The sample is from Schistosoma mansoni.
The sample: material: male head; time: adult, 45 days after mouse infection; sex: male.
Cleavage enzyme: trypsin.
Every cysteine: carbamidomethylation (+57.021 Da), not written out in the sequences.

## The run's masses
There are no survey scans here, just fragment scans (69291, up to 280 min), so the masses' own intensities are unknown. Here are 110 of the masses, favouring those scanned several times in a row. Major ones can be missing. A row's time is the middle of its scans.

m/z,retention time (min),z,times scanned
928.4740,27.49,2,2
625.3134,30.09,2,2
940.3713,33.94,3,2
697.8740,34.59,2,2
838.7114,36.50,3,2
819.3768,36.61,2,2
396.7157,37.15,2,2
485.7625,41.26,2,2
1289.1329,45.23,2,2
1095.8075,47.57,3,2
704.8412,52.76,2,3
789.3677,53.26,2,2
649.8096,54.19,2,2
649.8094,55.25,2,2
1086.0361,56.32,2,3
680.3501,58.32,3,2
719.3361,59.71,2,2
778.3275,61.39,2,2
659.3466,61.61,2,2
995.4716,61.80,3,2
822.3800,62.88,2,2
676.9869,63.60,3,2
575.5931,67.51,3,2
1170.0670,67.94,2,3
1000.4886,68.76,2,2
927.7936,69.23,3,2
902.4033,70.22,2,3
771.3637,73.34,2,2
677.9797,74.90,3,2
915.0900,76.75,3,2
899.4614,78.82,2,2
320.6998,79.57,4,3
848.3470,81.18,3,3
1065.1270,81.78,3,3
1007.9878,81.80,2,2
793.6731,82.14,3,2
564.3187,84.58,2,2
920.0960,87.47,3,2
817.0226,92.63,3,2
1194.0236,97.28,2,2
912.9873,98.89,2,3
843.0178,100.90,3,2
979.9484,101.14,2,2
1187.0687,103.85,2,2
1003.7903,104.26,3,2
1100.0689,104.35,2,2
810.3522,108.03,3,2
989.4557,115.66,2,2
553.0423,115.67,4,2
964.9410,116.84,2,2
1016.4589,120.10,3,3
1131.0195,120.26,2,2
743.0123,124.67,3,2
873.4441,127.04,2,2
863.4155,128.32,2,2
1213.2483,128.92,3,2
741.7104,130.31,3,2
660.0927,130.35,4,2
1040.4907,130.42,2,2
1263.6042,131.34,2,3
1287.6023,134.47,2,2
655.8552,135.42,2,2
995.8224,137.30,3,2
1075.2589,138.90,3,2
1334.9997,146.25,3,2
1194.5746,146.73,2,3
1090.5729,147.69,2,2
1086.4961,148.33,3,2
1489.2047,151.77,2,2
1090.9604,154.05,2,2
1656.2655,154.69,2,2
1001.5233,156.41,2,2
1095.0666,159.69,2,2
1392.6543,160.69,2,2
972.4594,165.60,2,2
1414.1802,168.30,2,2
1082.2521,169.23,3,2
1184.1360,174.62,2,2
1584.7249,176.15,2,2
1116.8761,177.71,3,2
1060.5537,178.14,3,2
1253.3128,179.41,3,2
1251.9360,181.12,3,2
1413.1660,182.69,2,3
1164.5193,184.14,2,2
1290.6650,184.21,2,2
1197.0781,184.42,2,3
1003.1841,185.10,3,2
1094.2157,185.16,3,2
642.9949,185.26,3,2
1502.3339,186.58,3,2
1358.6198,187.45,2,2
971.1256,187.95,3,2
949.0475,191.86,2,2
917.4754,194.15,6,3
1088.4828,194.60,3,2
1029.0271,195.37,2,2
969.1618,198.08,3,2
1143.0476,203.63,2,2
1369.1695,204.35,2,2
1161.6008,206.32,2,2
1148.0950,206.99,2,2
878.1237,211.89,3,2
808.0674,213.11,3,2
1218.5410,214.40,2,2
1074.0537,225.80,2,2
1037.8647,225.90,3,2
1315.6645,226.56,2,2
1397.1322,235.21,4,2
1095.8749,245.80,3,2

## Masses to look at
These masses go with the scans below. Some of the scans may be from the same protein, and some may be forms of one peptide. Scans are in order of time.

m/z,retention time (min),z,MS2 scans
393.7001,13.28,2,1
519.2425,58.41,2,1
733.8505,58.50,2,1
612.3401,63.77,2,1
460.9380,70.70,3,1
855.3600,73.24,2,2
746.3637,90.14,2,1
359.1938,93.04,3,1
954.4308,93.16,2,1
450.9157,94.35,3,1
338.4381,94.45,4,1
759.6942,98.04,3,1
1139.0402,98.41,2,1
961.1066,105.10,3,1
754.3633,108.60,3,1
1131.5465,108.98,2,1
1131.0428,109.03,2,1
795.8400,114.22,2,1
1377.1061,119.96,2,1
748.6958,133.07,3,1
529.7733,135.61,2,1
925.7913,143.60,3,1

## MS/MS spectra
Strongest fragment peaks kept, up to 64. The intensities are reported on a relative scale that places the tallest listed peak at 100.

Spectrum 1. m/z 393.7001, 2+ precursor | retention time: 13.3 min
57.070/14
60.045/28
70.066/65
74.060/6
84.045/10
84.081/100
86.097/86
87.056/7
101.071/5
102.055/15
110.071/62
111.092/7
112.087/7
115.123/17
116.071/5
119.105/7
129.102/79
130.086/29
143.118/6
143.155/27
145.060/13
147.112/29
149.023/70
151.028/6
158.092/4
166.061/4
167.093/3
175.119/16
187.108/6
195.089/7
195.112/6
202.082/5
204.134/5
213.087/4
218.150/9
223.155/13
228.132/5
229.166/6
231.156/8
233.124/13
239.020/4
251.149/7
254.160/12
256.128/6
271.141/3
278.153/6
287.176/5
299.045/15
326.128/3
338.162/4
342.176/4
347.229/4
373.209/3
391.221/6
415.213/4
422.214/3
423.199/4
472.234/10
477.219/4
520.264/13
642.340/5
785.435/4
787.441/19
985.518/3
Match: SGGLGHMK (prob. 0.99)
Source protein: Thioredoxin peroxidase (TPx-1, O97161)
Fragment annotation: a1 = 60.045, imm K-NH3 = 84.081, imm L/I = 86.097, imm H = 110.071, y1-H2O = 129.102, y1-NH3 = 130.086, b2 = 145.060, y1 = 147.112, b3 = 202.082, internal-GGL = 228.132, y2 = 278.153, internal-GHM = 326.128, y3 = 415.213, y4 = 472.234, y6 = 642.340

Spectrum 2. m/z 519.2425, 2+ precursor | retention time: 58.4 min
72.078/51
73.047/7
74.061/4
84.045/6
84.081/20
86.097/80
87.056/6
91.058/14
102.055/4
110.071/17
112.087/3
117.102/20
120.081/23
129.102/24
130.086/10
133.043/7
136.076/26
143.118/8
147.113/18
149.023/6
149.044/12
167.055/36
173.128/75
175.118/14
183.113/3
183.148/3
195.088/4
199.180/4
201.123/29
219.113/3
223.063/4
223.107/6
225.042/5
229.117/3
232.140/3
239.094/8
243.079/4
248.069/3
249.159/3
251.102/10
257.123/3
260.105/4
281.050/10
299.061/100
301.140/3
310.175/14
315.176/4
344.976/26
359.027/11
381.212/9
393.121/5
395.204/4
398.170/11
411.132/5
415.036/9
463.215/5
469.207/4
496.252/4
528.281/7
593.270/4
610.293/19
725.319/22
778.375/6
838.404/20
Match: VCSYFAYK (prob. 0.99)
Source protein: Elongin-C (G4VL25)
Fragment annotation: imm K-NH3 = 84.081, imm F = 120.081, y1-H2O = 129.102, y1-NH3 = 130.086, imm C(cam) = 133.043, imm Y = 136.076, y1 = 147.113, b2 = 260.105, y2 = 310.175, y3 = 381.212, y4 = 528.281, y6 = 778.375
Looks chimeric with: SLLDNTYGR [z=2] - y1 = 175.118, b2 = 201.123, y2 = 232.140, y3 = 395.204, y4 = 496.252, y5 = 610.293, y6 = 725.319, y7 = 838.404

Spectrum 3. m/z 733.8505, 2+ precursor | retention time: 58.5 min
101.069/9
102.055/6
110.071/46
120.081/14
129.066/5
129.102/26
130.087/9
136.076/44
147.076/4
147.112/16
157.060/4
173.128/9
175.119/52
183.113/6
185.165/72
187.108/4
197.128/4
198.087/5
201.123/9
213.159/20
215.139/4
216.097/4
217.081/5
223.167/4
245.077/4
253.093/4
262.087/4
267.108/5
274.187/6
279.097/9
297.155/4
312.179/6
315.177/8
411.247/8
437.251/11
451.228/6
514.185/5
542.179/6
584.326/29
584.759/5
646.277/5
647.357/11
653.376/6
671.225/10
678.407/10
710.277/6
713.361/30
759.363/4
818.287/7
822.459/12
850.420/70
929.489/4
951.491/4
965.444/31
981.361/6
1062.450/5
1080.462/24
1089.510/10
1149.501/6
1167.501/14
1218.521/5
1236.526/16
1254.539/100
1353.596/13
Match: LVSSDDHEFYVR (prob. 0.99)
Source protein: Elongin-C (G4VL25)
Fragment annotation: imm E = 102.055, imm H = 110.071, imm F = 120.081, imm Y = 136.076, y1 = 175.119, a2 = 185.165, internal-VS = 187.108, b2 = 213.159, internal-DH = 253.093, internal-HE = 267.108, y2 = 274.187, y3 = 437.251, y4 = 584.326, y5 = 713.361, y6 = 850.420, y7 = 965.444, y8-H2O = 1062.450, y8 = 1080.462, y9-H2O = 1149.501, y9 = 1167.501, y10-H2O = 1236.526, y10 = 1254.539, y11 = 1353.596

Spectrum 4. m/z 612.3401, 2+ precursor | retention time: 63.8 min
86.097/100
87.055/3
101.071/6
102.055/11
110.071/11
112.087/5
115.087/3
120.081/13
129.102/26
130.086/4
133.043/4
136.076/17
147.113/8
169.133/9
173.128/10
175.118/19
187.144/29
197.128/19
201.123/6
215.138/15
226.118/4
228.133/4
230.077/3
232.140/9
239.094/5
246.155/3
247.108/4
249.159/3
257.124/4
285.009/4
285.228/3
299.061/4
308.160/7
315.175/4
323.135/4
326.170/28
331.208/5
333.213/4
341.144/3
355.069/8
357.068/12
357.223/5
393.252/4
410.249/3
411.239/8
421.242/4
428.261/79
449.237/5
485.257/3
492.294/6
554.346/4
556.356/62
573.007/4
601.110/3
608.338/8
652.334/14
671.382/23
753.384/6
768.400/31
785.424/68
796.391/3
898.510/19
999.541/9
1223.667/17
Match: (-17.03)-QITINDKPVGR (prob. 0.99)
Source protein: Thioredoxin peroxidase (TPx-1, O97161)
Fragment annotation: imm L/I = 86.097, imm N = 87.055, imm Q = 101.071, imm R-NH3 = 112.087, y1 = 175.118, internal-IT-CO = 187.144, a2 = 197.128, internal-IT = 215.138, internal-IN = 228.133, internal-ND = 230.077, y2 = 232.140, b3-H2O = 308.160, b3 = 326.170, y3 = 331.208, y4-H2O = 410.249, b4-H2O = 421.242, y4 = 428.261, y5 = 556.356, y6 = 671.382, y7-NH3 = 768.400, y7 = 785.424, y8 = 898.510, precursor = 1223.667

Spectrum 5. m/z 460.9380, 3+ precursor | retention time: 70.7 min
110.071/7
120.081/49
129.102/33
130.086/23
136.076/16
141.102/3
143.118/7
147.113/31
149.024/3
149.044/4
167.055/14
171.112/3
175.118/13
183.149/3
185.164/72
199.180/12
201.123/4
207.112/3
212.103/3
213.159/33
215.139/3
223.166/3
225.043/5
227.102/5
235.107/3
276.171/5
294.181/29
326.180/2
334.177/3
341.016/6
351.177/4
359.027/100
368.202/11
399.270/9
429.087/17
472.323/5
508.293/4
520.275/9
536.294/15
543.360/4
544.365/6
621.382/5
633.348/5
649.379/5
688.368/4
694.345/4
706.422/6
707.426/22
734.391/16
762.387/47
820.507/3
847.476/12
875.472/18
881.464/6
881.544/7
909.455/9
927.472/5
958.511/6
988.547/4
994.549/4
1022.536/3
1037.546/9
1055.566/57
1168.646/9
Match: VLLPNRPAPEFK (prob. 0.99)
Source protein: Thioredoxin peroxidase (TPx-1, O97161)
Fragment annotation: imm F = 120.081, y1-H2O = 129.102, y1-NH3 = 130.086, y1 = 147.113, a2 = 185.164, b2 = 213.159, y2-H2O = 276.171, y2 = 294.181, internal-PNR = 368.202, y4 = 520.275, internal-PNRPA = 536.294, internal-PNRPAP = 633.348, y6 = 688.368, y8 = 958.511, y9-H2O = 1037.546, y9 = 1055.566, y10 = 1168.646

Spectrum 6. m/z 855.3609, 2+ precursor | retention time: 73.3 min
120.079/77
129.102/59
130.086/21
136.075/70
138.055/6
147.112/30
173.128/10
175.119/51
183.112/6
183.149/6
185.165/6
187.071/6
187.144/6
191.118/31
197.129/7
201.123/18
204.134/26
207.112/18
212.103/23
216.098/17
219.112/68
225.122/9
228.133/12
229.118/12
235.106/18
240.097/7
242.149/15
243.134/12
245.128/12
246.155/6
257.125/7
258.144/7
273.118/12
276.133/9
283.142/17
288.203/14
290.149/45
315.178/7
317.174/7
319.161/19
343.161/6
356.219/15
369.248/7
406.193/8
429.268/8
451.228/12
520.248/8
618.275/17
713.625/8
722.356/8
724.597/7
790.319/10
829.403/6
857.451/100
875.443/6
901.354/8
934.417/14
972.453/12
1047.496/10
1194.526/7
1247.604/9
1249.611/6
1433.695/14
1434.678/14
Match: none found

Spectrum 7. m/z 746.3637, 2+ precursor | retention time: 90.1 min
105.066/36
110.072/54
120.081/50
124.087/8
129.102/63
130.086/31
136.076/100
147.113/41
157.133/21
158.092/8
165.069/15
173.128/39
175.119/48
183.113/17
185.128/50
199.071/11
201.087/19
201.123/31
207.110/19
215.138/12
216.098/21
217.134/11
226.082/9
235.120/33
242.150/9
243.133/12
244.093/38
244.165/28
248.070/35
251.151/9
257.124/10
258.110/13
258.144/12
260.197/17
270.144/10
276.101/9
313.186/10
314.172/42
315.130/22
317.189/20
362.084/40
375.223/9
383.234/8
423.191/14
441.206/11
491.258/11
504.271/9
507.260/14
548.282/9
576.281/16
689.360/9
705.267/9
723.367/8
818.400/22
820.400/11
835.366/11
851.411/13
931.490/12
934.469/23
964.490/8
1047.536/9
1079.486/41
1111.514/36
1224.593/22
Match: IAEVPFSEDEVEK (prob. 0.99)
Source protein: Syntaxin, putative (G4LVG4)
Fragment annotation: imm F = 120.081, y1-H2O = 129.102, y1-NH3 = 130.086, y1 = 147.113, a2 = 157.133, b2 = 185.128, y2-H2O = 258.144, b3 = 314.172, y3 = 375.223, internal-PFSEDE = 705.267, y7 = 835.366, y9 = 1079.486

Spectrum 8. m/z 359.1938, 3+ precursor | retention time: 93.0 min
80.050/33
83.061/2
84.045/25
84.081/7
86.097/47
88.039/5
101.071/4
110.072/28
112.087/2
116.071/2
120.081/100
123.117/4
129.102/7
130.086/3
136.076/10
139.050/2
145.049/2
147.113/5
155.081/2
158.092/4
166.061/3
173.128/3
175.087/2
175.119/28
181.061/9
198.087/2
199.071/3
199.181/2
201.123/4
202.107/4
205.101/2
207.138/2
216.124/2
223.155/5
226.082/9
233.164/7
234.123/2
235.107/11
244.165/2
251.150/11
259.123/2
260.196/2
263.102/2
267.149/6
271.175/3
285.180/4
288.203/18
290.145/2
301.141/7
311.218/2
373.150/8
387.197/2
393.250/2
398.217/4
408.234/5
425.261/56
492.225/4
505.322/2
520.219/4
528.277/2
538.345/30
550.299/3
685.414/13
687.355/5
Match: QDFFLHLR (prob. 0.99)
Source protein: NADH-ubiquinone oxidoreductase MWFE subunit (A0A3Q0KTR6)
Fragment annotation: imm Q-NH3 = 84.045, imm L/I = 86.097, imm D = 88.039, a1 = 101.071, imm H = 110.072, imm R-NH3 = 112.087, imm F = 120.081, y1-NH3 = 158.092, y1 = 175.119, internal-LH-CO = 223.155, b2-H2O = 226.082, internal-DF-CO = 235.107, internal-LH = 251.150, internal-DF = 263.102, y2-NH3 = 271.175, y2 = 288.203, b3-H2O = 373.150, internal-FLH = 398.217, y3-NH3 = 408.234, y3 = 425.261, b4-H2O = 520.219, y4 = 538.345, y5 = 685.414

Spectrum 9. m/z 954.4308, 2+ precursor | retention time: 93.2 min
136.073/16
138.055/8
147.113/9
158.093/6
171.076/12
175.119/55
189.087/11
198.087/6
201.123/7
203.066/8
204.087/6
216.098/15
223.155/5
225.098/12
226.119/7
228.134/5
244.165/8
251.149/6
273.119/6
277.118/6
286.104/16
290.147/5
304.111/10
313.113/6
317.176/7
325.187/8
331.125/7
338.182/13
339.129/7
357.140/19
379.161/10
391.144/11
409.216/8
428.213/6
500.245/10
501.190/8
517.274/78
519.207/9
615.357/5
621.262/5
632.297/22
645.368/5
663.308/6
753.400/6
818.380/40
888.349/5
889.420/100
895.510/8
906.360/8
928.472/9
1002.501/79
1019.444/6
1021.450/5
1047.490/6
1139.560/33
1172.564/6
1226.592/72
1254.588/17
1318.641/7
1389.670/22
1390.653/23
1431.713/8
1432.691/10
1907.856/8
Match: STDSQYSHLAWDNLDR (prob. 0.99)
Source protein: Thioredoxin peroxidase (TPx-1, O97161)
Fragment annotation: imm Y = 136.073, y1-NH3 = 158.093, b2-H2O = 171.076, y1 = 175.119, b2 = 189.087, internal-SQ-H2O = 198.087, internal-DS = 203.066, internal-SQ = 216.098, internal-HL-CO = 223.155, internal-SH = 225.098, internal-NL = 228.134, internal-HL = 251.149, y2-NH3 = 273.119, b3-H2O = 286.104, y2 = 290.147, b3 = 304.111, internal-DSQ-H2O = 313.113, internal-DSQ = 331.125, internal-SHL = 338.182, internal-SQY = 379.161, b4 = 391.144, internal-SHLA = 409.216, y4-NH3 = 500.245, b5-H2O = 501.190, y4 = 517.274, b5 = 519.207, y5 = 632.297, y6 = 818.380, b8-H2O = 888.349, y7 = 889.420, b8 = 906.360, y8 = 1002.501, b9 = 1019.444, y9 = 1139.560, y10 = 1226.592, y11 = 1389.670, precursor = 1907.856

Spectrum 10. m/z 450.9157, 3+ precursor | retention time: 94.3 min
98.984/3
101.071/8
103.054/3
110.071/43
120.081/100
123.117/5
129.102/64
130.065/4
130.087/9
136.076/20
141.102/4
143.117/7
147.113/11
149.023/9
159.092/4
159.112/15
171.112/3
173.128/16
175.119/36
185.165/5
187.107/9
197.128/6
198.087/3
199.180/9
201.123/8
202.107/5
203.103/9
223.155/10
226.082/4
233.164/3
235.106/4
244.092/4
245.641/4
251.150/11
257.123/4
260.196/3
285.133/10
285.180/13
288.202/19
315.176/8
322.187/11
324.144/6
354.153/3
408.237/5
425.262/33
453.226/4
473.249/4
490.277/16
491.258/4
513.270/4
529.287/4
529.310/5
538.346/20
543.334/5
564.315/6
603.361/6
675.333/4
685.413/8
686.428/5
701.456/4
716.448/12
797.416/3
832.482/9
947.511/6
Against scan 8, this peptide measures about 275.17 Da heavier. Shared peaks include that scan's y1, y2, y3, y4 and y5.
Match: FKQDFFLHLR (prob. 0.99)
Source protein: NADH-ubiquinone oxidoreductase MWFE subunit (A0A3Q0KTR6)
Fragment annotation: imm Q = 101.071, imm H = 110.071, imm F = 120.081, y1 = 175.119, internal-LH-CO = 223.155, internal-QD = 244.092, internal-LH = 251.150, y2 = 288.202, y3-NH3 = 408.237, y3 = 425.262, y8-H2O++ = 529.287, y4 = 538.346, y5 = 685.413, y6 = 832.482, y7 = 947.511

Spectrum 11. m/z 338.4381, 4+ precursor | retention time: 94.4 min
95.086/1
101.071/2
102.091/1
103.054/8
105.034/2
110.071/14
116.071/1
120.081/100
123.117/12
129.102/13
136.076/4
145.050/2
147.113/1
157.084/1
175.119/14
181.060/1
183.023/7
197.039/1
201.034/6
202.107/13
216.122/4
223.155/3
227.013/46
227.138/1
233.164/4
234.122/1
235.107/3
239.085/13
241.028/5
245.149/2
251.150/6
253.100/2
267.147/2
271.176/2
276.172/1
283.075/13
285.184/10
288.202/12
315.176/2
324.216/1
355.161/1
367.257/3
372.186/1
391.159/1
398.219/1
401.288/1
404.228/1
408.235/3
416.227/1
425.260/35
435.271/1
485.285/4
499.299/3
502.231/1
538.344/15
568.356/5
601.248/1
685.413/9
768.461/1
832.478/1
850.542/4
The same neutral mass as scan 10, in a different charge state and at about the same time. Recurring here: scan 10's y1, y2, y3, y4, y5 and y6.
Match: FKQDFFLHLR (prob. 0.99)
Source protein: NADH-ubiquinone oxidoreductase MWFE subunit (A0A3Q0KTR6)
Fragment annotation: imm Q = 101.071, imm H = 110.071, imm F = 120.081, y1 = 175.119, internal-LH-CO = 223.155, internal-LH = 251.150, y2-NH3 = 271.176, b2 = 276.172, y2 = 288.202, internal-KQD = 372.186, internal-QDF = 391.159, internal-FLH = 398.219, b3 = 404.228, y3-NH3 = 408.235, y3 = 425.260, b4-NH3 = 502.231, y4 = 538.344, y5 = 685.413, y6 = 832.478

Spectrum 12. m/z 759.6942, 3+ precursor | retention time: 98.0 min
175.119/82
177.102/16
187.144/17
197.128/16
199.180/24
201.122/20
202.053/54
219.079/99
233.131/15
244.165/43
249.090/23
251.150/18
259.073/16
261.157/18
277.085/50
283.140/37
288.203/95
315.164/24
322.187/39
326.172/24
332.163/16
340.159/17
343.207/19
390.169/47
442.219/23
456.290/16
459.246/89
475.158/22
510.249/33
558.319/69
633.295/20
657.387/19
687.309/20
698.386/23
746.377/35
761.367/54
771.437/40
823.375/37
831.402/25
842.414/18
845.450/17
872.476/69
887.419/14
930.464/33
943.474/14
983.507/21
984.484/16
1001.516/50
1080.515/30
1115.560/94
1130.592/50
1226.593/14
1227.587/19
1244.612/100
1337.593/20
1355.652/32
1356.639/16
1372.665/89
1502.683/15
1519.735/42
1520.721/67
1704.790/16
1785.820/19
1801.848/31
Match: AM(+15.99)LSGPGQFQENETNVVHFR (prob. 0.99)
Source protein: Elongin-C (G4VL25)
Fragment annotation: y1 = 175.119, internal-LS = 201.122, b2 = 219.079, internal-PGQ = 283.140, internal-TNV = 315.164, y2 = 322.187, b3 = 332.163, internal-GPGQ = 340.159, y3-NH3 = 442.219, y3 = 459.246, y4 = 558.319, y5 = 657.387, internal-PGQFQE = 687.309, y6 = 771.437, y7 = 872.476, b9-H2O = 887.419, y8-H2O = 983.507, y8-NH3 = 984.484, y8 = 1001.516, y9 = 1115.560, y10-H2O = 1226.593, y10-NH3 = 1227.587, y10 = 1244.612, y11-NH3 = 1355.652, y11 = 1372.665, y12-NH3 = 1502.683, y12 = 1519.735, y14 = 1704.790, y15 = 1801.848

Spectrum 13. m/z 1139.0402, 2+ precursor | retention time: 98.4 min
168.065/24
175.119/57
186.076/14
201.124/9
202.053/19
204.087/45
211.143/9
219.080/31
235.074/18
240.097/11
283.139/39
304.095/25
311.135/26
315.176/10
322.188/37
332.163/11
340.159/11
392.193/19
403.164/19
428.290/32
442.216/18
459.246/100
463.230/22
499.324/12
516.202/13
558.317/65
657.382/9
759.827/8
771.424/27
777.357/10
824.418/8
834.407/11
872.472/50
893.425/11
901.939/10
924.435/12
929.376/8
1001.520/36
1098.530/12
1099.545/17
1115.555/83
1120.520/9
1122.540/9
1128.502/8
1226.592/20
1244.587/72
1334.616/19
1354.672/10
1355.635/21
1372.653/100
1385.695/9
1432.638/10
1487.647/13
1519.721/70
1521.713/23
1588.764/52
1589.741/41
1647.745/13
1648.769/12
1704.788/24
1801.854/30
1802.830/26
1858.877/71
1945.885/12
Same neutral mass as scan 12, at another charge and at about the same time. The peaks in common include scan 12's y7, y8, y9, y10, y11, y12, y14 and y15.
Match: AM(+15.99)LSGPGQFQENETNVVHFR (prob. 0.99)
Source protein: Elongin-C (G4VL25)
Fragment annotation: y1 = 175.119, internal-LS = 201.124, b2 = 219.080, internal-PGQ = 283.139, y2 = 322.188, b3 = 332.163, internal-GPGQ = 340.159, y3-NH3 = 442.216, y3 = 459.246, y4 = 558.317, y5 = 657.382, y6 = 771.424, y7 = 872.472, y8 = 1001.520, y9-NH3 = 1098.530, y9 = 1115.555, y10-H2O = 1226.592, y10 = 1244.587, y11-NH3 = 1355.635, y11 = 1372.653, y12 = 1519.721, y14 = 1704.788, y15 = 1801.854, y16 = 1858.877, y17 = 1945.885

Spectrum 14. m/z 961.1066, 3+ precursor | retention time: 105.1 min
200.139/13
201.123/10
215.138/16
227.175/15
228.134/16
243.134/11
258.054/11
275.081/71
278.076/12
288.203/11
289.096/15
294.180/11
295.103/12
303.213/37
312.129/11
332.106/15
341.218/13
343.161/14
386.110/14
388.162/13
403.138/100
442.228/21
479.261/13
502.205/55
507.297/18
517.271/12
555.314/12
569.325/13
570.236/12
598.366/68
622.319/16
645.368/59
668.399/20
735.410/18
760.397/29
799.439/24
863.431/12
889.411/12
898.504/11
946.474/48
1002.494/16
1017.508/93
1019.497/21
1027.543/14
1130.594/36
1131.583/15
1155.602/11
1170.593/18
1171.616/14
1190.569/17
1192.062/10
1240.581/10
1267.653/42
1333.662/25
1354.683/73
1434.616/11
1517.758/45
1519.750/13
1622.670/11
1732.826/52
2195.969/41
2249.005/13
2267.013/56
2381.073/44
Match: NCQVIACSTDSQYSHLAWDNLDRK (prob. 0.99)
Source protein: Thioredoxin peroxidase (TPx-1, O97161)
Fragment annotation: internal-QV-CO = 200.139, internal-QV = 228.134, b2-NH3 = 258.054, b2 = 275.081, internal-CQ = 289.096, y2 = 303.213, internal-QVI = 341.218, internal-DNL = 343.161, b3-NH3 = 386.110, internal-CQV = 388.162, b3 = 403.138, b4 = 502.205, y5 = 645.368, y6 = 760.397, y7 = 946.474, y8 = 1017.508, y9 = 1130.594, y10 = 1267.653, y11 = 1354.683, y12 = 1517.758, y14 = 1732.826, y18 = 2195.969, y19-H2O = 2249.005, y19 = 2267.013

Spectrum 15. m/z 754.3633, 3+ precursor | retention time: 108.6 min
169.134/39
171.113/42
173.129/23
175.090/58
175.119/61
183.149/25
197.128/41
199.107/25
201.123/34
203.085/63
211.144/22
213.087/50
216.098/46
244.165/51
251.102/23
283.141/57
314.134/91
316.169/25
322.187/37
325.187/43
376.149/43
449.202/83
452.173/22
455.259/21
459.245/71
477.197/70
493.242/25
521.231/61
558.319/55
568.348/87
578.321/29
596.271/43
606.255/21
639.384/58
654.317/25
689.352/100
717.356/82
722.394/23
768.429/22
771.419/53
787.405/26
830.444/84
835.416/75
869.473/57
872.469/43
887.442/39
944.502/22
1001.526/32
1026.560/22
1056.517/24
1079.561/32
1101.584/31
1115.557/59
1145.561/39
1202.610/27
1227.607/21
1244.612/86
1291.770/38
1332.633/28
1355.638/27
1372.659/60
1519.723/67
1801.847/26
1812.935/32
Relative to scan 12, the neutral mass is about 15.99 Da lighter. The peaks in common include that scan's y6, y7, y8, y9, y10, y11, y12 and y15. Shifted by that mass: scan 12's b2 to 203.085, b3 to 316.169.
Match: AMLSGPGQFQENETNVVHFR (prob. 0.99)
Source protein: Elongin-C (G4VL25)
Fragment annotation: a2 = 175.090, y1 = 175.119, b2 = 203.085, internal-PGQ = 283.141, b3 = 316.169, y2 = 322.187, y3 = 459.245, y4 = 558.319, y6 = 771.419, y7 = 872.469, y8 = 1001.526, y9 = 1115.557, y10 = 1244.612, y11-NH3 = 1355.638, y11 = 1372.659, y12 = 1519.723, y15 = 1801.847

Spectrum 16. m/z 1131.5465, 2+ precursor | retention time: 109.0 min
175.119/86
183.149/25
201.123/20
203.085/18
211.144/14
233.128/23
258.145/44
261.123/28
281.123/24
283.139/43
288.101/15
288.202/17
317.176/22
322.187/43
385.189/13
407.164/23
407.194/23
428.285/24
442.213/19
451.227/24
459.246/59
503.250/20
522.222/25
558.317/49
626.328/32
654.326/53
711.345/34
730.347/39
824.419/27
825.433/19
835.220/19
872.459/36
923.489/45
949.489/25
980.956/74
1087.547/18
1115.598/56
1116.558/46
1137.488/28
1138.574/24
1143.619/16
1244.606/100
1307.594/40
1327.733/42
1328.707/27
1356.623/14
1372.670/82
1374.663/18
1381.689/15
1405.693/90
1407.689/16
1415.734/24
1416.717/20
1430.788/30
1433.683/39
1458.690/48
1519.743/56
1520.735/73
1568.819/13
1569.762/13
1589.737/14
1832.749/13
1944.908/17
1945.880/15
Match: AMLSGPGQFQENETNVVHFR via the M+1 peak (prob. 0.98)
Source protein: Elongin-C (G4VL25)
Fragment annotation: y1 = 175.119, b2 = 203.085, internal-LSG = 258.145, internal-PGQ = 283.139, y2 = 322.187, b4-H2O = 385.189, b5-H2O = 442.213, y3 = 459.246, y4 = 558.317, y7 = 872.459, y10 = 1244.606, y11 = 1372.670, y12 = 1519.743, y12 isotope = 1520.735, y17 = 1945.880

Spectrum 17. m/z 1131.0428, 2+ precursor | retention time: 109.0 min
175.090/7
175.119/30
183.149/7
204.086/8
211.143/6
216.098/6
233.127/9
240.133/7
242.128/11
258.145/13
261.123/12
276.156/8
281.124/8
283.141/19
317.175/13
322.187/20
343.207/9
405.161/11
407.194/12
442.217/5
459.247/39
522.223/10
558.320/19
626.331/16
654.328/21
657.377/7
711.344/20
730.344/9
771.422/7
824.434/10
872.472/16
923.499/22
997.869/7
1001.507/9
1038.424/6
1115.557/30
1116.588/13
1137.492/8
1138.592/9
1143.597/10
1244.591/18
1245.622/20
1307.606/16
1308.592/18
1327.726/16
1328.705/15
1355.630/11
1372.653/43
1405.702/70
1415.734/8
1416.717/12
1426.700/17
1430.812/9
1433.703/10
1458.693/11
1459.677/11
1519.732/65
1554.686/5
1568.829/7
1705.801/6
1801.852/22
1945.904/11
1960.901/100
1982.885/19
Same neutral mass as scan 15, in a different charge state and at about the same time. The peaks in common include that scan's y6, y7, y8, y9, y10, y11, y12 and y15.
Match: AMLSGPGQFQENETNVVHFR (prob. 0.99)
Source protein: Elongin-C (G4VL25)
Fragment annotation: a2 = 175.090, y1 = 175.119, internal-LSG-H2O = 240.133, internal-LSG = 258.145, internal-PGQ = 283.141, y2 = 322.187, b5-H2O = 442.217, y3 = 459.247, y4 = 558.320, y5 = 657.377, y6 = 771.422, y7 = 872.472, y8 = 1001.507, y9 = 1115.557, y10 = 1244.591, y11-NH3 = 1355.630, y11 = 1372.653, y12 = 1519.732, y15 = 1801.852, y17 = 1945.904

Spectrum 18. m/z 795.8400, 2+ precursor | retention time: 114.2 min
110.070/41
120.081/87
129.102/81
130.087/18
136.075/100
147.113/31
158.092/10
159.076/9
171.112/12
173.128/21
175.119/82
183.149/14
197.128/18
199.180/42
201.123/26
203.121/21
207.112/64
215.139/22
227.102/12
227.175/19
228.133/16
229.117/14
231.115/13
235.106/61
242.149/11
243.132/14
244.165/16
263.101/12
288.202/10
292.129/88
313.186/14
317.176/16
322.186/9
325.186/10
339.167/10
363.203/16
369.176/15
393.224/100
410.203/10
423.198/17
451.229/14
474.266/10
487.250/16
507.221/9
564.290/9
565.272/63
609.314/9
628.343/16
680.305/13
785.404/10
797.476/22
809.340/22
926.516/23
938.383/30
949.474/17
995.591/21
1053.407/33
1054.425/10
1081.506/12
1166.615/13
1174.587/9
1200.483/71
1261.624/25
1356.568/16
Match: AYGVFDEEDGN(+0.98)AFR (prob. 0.98)
Source protein: Thioredoxin peroxidase (TPx-1, O97161)
Fragment annotation: imm F = 120.081, imm Y = 136.075, y1-NH3 = 158.092, y1 = 175.119, a2 = 207.112, b2 = 235.106, internal-FD = 263.101, b3 = 292.129, y2 = 322.186, y3 = 393.224, y5 = 565.272, y6 = 680.305, y7 = 809.340, y8 = 938.383, y9 = 1053.407, y10 = 1200.483, y12 = 1356.568

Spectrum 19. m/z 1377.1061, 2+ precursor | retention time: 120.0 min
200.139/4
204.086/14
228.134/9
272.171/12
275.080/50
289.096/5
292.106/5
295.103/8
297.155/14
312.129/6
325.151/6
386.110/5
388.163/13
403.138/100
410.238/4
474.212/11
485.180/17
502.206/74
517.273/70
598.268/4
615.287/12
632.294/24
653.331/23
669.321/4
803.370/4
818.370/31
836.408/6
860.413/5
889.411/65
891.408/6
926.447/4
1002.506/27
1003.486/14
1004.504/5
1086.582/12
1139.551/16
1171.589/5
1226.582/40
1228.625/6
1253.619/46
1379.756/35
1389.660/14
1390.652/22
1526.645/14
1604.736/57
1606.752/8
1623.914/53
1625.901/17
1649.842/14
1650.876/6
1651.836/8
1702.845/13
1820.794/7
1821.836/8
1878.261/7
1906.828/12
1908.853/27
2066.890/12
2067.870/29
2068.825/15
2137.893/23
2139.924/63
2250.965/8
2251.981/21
Compared with scan 14, this peptide measures about 128.10 Da lighter. The peaks in common include scan 14's b2, b3 and b4. Shifted by that mass: scan 14's y5 to 517.273 (y4 here), y6 to 632.294 (y5 here), y7 to 818.370 (y6 here), y8 to 889.411 (y7 here), y9 to 1002.506 (y8 here).
Match: NCQVIACSTDSQYSHLAWDNLDR (prob. 0.99)
Source protein: Thioredoxin peroxidase (TPx-1, O97161)
Fragment annotation: internal-QV-CO = 200.139, internal-QV = 228.134, b2 = 275.080, internal-CQ = 289.096, b3-NH3 = 386.110, internal-CQV = 388.163, b3 = 403.138, a4 = 474.212, b4-NH3 = 485.180, b4 = 502.206, y4 = 517.273, b5-NH3 = 598.268, b5 = 615.287, y5 = 632.294, y6 = 818.370, y7 = 889.411, y8 = 1002.506, y9 = 1139.551, y10 = 1226.582, y11 = 1389.660, y11 isotope = 1390.652, y13 = 1604.736, y15 = 1820.794, y17 = 2067.870, y19 = 2251.981

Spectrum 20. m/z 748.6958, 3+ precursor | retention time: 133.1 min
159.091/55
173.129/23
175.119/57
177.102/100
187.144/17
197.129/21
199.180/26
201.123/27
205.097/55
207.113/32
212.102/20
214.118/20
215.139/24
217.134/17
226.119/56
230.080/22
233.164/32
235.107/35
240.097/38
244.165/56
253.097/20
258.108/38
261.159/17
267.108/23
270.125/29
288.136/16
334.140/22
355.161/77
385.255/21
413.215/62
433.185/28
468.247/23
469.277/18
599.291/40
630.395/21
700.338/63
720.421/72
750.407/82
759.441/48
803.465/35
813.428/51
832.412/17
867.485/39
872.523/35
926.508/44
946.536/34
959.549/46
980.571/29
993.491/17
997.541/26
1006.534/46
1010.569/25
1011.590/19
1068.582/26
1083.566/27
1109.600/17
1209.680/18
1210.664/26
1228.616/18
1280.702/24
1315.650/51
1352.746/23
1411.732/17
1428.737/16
Match: GFEQPQEISCAALLTWHEK (prob. 0.99)
Source protein: Actin-related protein 2/3 complex subunit 5 (G4V6Z7)
Fragment annotation: imm W = 159.091, a2 = 177.102, b2 = 205.097, y3++ = 207.113, b3 = 334.140, internal-EQP = 355.161, y3 = 413.215, internal-PQEI = 468.247, y4 = 599.291, y5 = 700.338, y6 = 813.428, y7 = 926.508, y8 = 997.541, y9 = 1068.582, y10 = 1228.616, y11 = 1315.650, y12 = 1428.737

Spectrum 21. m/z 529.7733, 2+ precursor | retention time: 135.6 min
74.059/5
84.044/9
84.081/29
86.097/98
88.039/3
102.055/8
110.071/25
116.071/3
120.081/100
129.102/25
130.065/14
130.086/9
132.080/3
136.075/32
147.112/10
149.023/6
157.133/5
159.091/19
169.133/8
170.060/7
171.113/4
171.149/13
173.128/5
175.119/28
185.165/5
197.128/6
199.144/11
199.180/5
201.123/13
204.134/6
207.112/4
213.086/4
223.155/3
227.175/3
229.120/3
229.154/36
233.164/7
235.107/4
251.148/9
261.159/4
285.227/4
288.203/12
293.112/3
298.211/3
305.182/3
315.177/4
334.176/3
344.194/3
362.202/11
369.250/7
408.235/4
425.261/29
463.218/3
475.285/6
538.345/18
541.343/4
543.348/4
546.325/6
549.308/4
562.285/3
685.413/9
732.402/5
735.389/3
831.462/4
Compared with scan 8, this peptide measures about 17.03 Da lighter. The peaks in common include that scan's y1, y2, y3, y4 and y5.
Match: (-17.03)-QDFFLHLR (prob. 0.99)
Source protein: NADH-ubiquinone oxidoreductase MWFE subunit (A0A3Q0KTR6)
Fragment annotation: a1 = 84.044, imm L/I = 86.097, imm D = 88.039, imm H = 110.071, imm F = 120.081, y1 = 175.119, internal-LH-CO = 223.155, internal-FL-CO = 233.164, internal-LH = 251.148, internal-FL = 261.159, y2 = 288.203, y3-NH3 = 408.235, y3 = 425.261, y4 = 538.345, y5 = 685.413

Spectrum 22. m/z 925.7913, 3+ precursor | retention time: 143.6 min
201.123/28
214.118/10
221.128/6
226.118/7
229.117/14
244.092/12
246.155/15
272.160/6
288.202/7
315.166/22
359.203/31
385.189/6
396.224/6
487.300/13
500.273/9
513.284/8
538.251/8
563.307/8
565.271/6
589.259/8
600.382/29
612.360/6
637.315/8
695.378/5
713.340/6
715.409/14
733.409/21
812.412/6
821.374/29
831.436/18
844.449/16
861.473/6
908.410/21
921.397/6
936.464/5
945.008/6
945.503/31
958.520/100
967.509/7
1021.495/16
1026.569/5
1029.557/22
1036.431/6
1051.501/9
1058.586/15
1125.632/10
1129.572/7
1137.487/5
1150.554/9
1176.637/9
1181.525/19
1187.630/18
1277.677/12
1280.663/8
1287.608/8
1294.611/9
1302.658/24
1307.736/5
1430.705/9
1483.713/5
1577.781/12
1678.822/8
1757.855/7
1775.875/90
Match: TVNVDQLTEPTFQDELTEDIKPSR (prob. 0.99)
Source protein: Actin-related protein 2/3 complex subunit 5 (G4V6Z7)
Fragment annotation: b2 = 201.123, internal-VN = 214.118, internal-DI = 229.117, internal-DQ = 244.092, b3 = 315.166, y3 = 359.203, b4-H2O = 396.224, y4 = 487.300, internal-PTFQD = 589.259, y5 = 600.382, y6 = 715.409, y7 = 844.449, y8 = 945.503, y18-NH3++ = 1051.501, y9 = 1058.586, y10 = 1187.630, y11 = 1302.658, y12 = 1430.705, y13 = 1577.781, y14 = 1678.822, y15-H2O = 1757.855, y15 = 1775.875
Looks chimeric with: SELSGHFYDTM(+15.99)EALCLSPSEFDAR [z=3] - y2 = 246.155, y7 = 821.374, y8 = 908.410, y9 = 1021.495, b9 = 1036.431, b10 = 1137.487, y10 = 1181.525, y11 = 1294.611

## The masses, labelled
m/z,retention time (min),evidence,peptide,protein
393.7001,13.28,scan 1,SGGLGHMK,TPx-1
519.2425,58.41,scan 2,VCSYFAYK,Elongin-C (G4VL25)
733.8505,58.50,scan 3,LVSSDDHEFYVR,Elongin-C (G4VL25)
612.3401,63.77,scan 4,(-17.03)-QITINDKPVGR,TPx-1
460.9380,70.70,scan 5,VLLPNRPAPEFK,TPx-1
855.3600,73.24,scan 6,not assigned,-
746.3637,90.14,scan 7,IAEVPFSEDEVEK,"Syntaxin, putative (G4LVG4)"
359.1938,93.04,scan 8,QDFFLHLR,NADH-ubiquinone oxidoreductase MWFE subunit (A0A3Q0KTR6)
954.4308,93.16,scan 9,STDSQYSHLAWDNLDR,TPx-1
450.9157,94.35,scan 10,FKQDFFLHLR,NADH-ubiquinone oxidoreductase MWFE subunit (A0A3Q0KTR6)
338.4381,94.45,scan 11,FKQDFFLHLR,NADH-ubiquinone oxidoreductase MWFE subunit (A0A3Q0KTR6)
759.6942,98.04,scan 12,AM(+15.99)LSGPGQFQENETNVVHFR,Elongin-C (G4VL25)
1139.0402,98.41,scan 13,AM(+15.99)LSGPGQFQENETNVVHFR,Elongin-C (G4VL25)
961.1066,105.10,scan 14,NCQVIACSTDSQYSHLAWDNLDRK,TPx-1
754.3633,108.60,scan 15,AMLSGPGQFQENETNVVHFR,Elongin-C (G4VL25)
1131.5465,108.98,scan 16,AMLSGPGQFQENETNVVHFR via the M+1 peak,Elongin-C (G4VL25)
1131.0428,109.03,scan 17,AMLSGPGQFQENETNVVHFR,Elongin-C (G4VL25)
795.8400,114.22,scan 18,AYGVFDEEDGN(+0.98)AFR,TPx-1
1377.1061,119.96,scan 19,NCQVIACSTDSQYSHLAWDNLDR,TPx-1
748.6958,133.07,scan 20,GFEQPQEISCAALLTWHEK,Actin-related protein 2/3 complex subunit 5 (G4V6Z7)
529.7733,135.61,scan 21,(-17.03)-QDFFLHLR,NADH-ubiquinone oxidoreductase MWFE subunit (A0A3Q0KTR6)
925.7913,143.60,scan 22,TVNVDQLTEPTFQDELTEDIKPSR,Actin-related protein 2/3 complex subunit 5 (G4V6Z7)

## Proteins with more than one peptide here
- Scans 1, 4, 5, 9, 14, 18 and 19: 7 peptides of Thioredoxin peroxidase (TPx-1, O97161). These scans cover residues 2-13, 66-97, 111-124 and 137-147 of its 185 residues.
- Scans 2, 3, 12, 13, 15, 16 and 17: 3 peptides of Elongin-C (G4VL25). These scans cover residues 27-38, 50-69 and 79-86 of its 118 residues.
- Scans 8, 10, 11 and 21: 2 peptides of NADH-ubiquinone oxidoreductase MWFE subunit (A0A3Q0KTR6). These scans cover residues 42-51 of its 70 residues.
- Scans 20 and 22: 2 peptides of Actin-related protein 2/3 complex subunit 5 (G4V6Z7). These scans cover residues 12-35 and 113-131 of its 151 residues.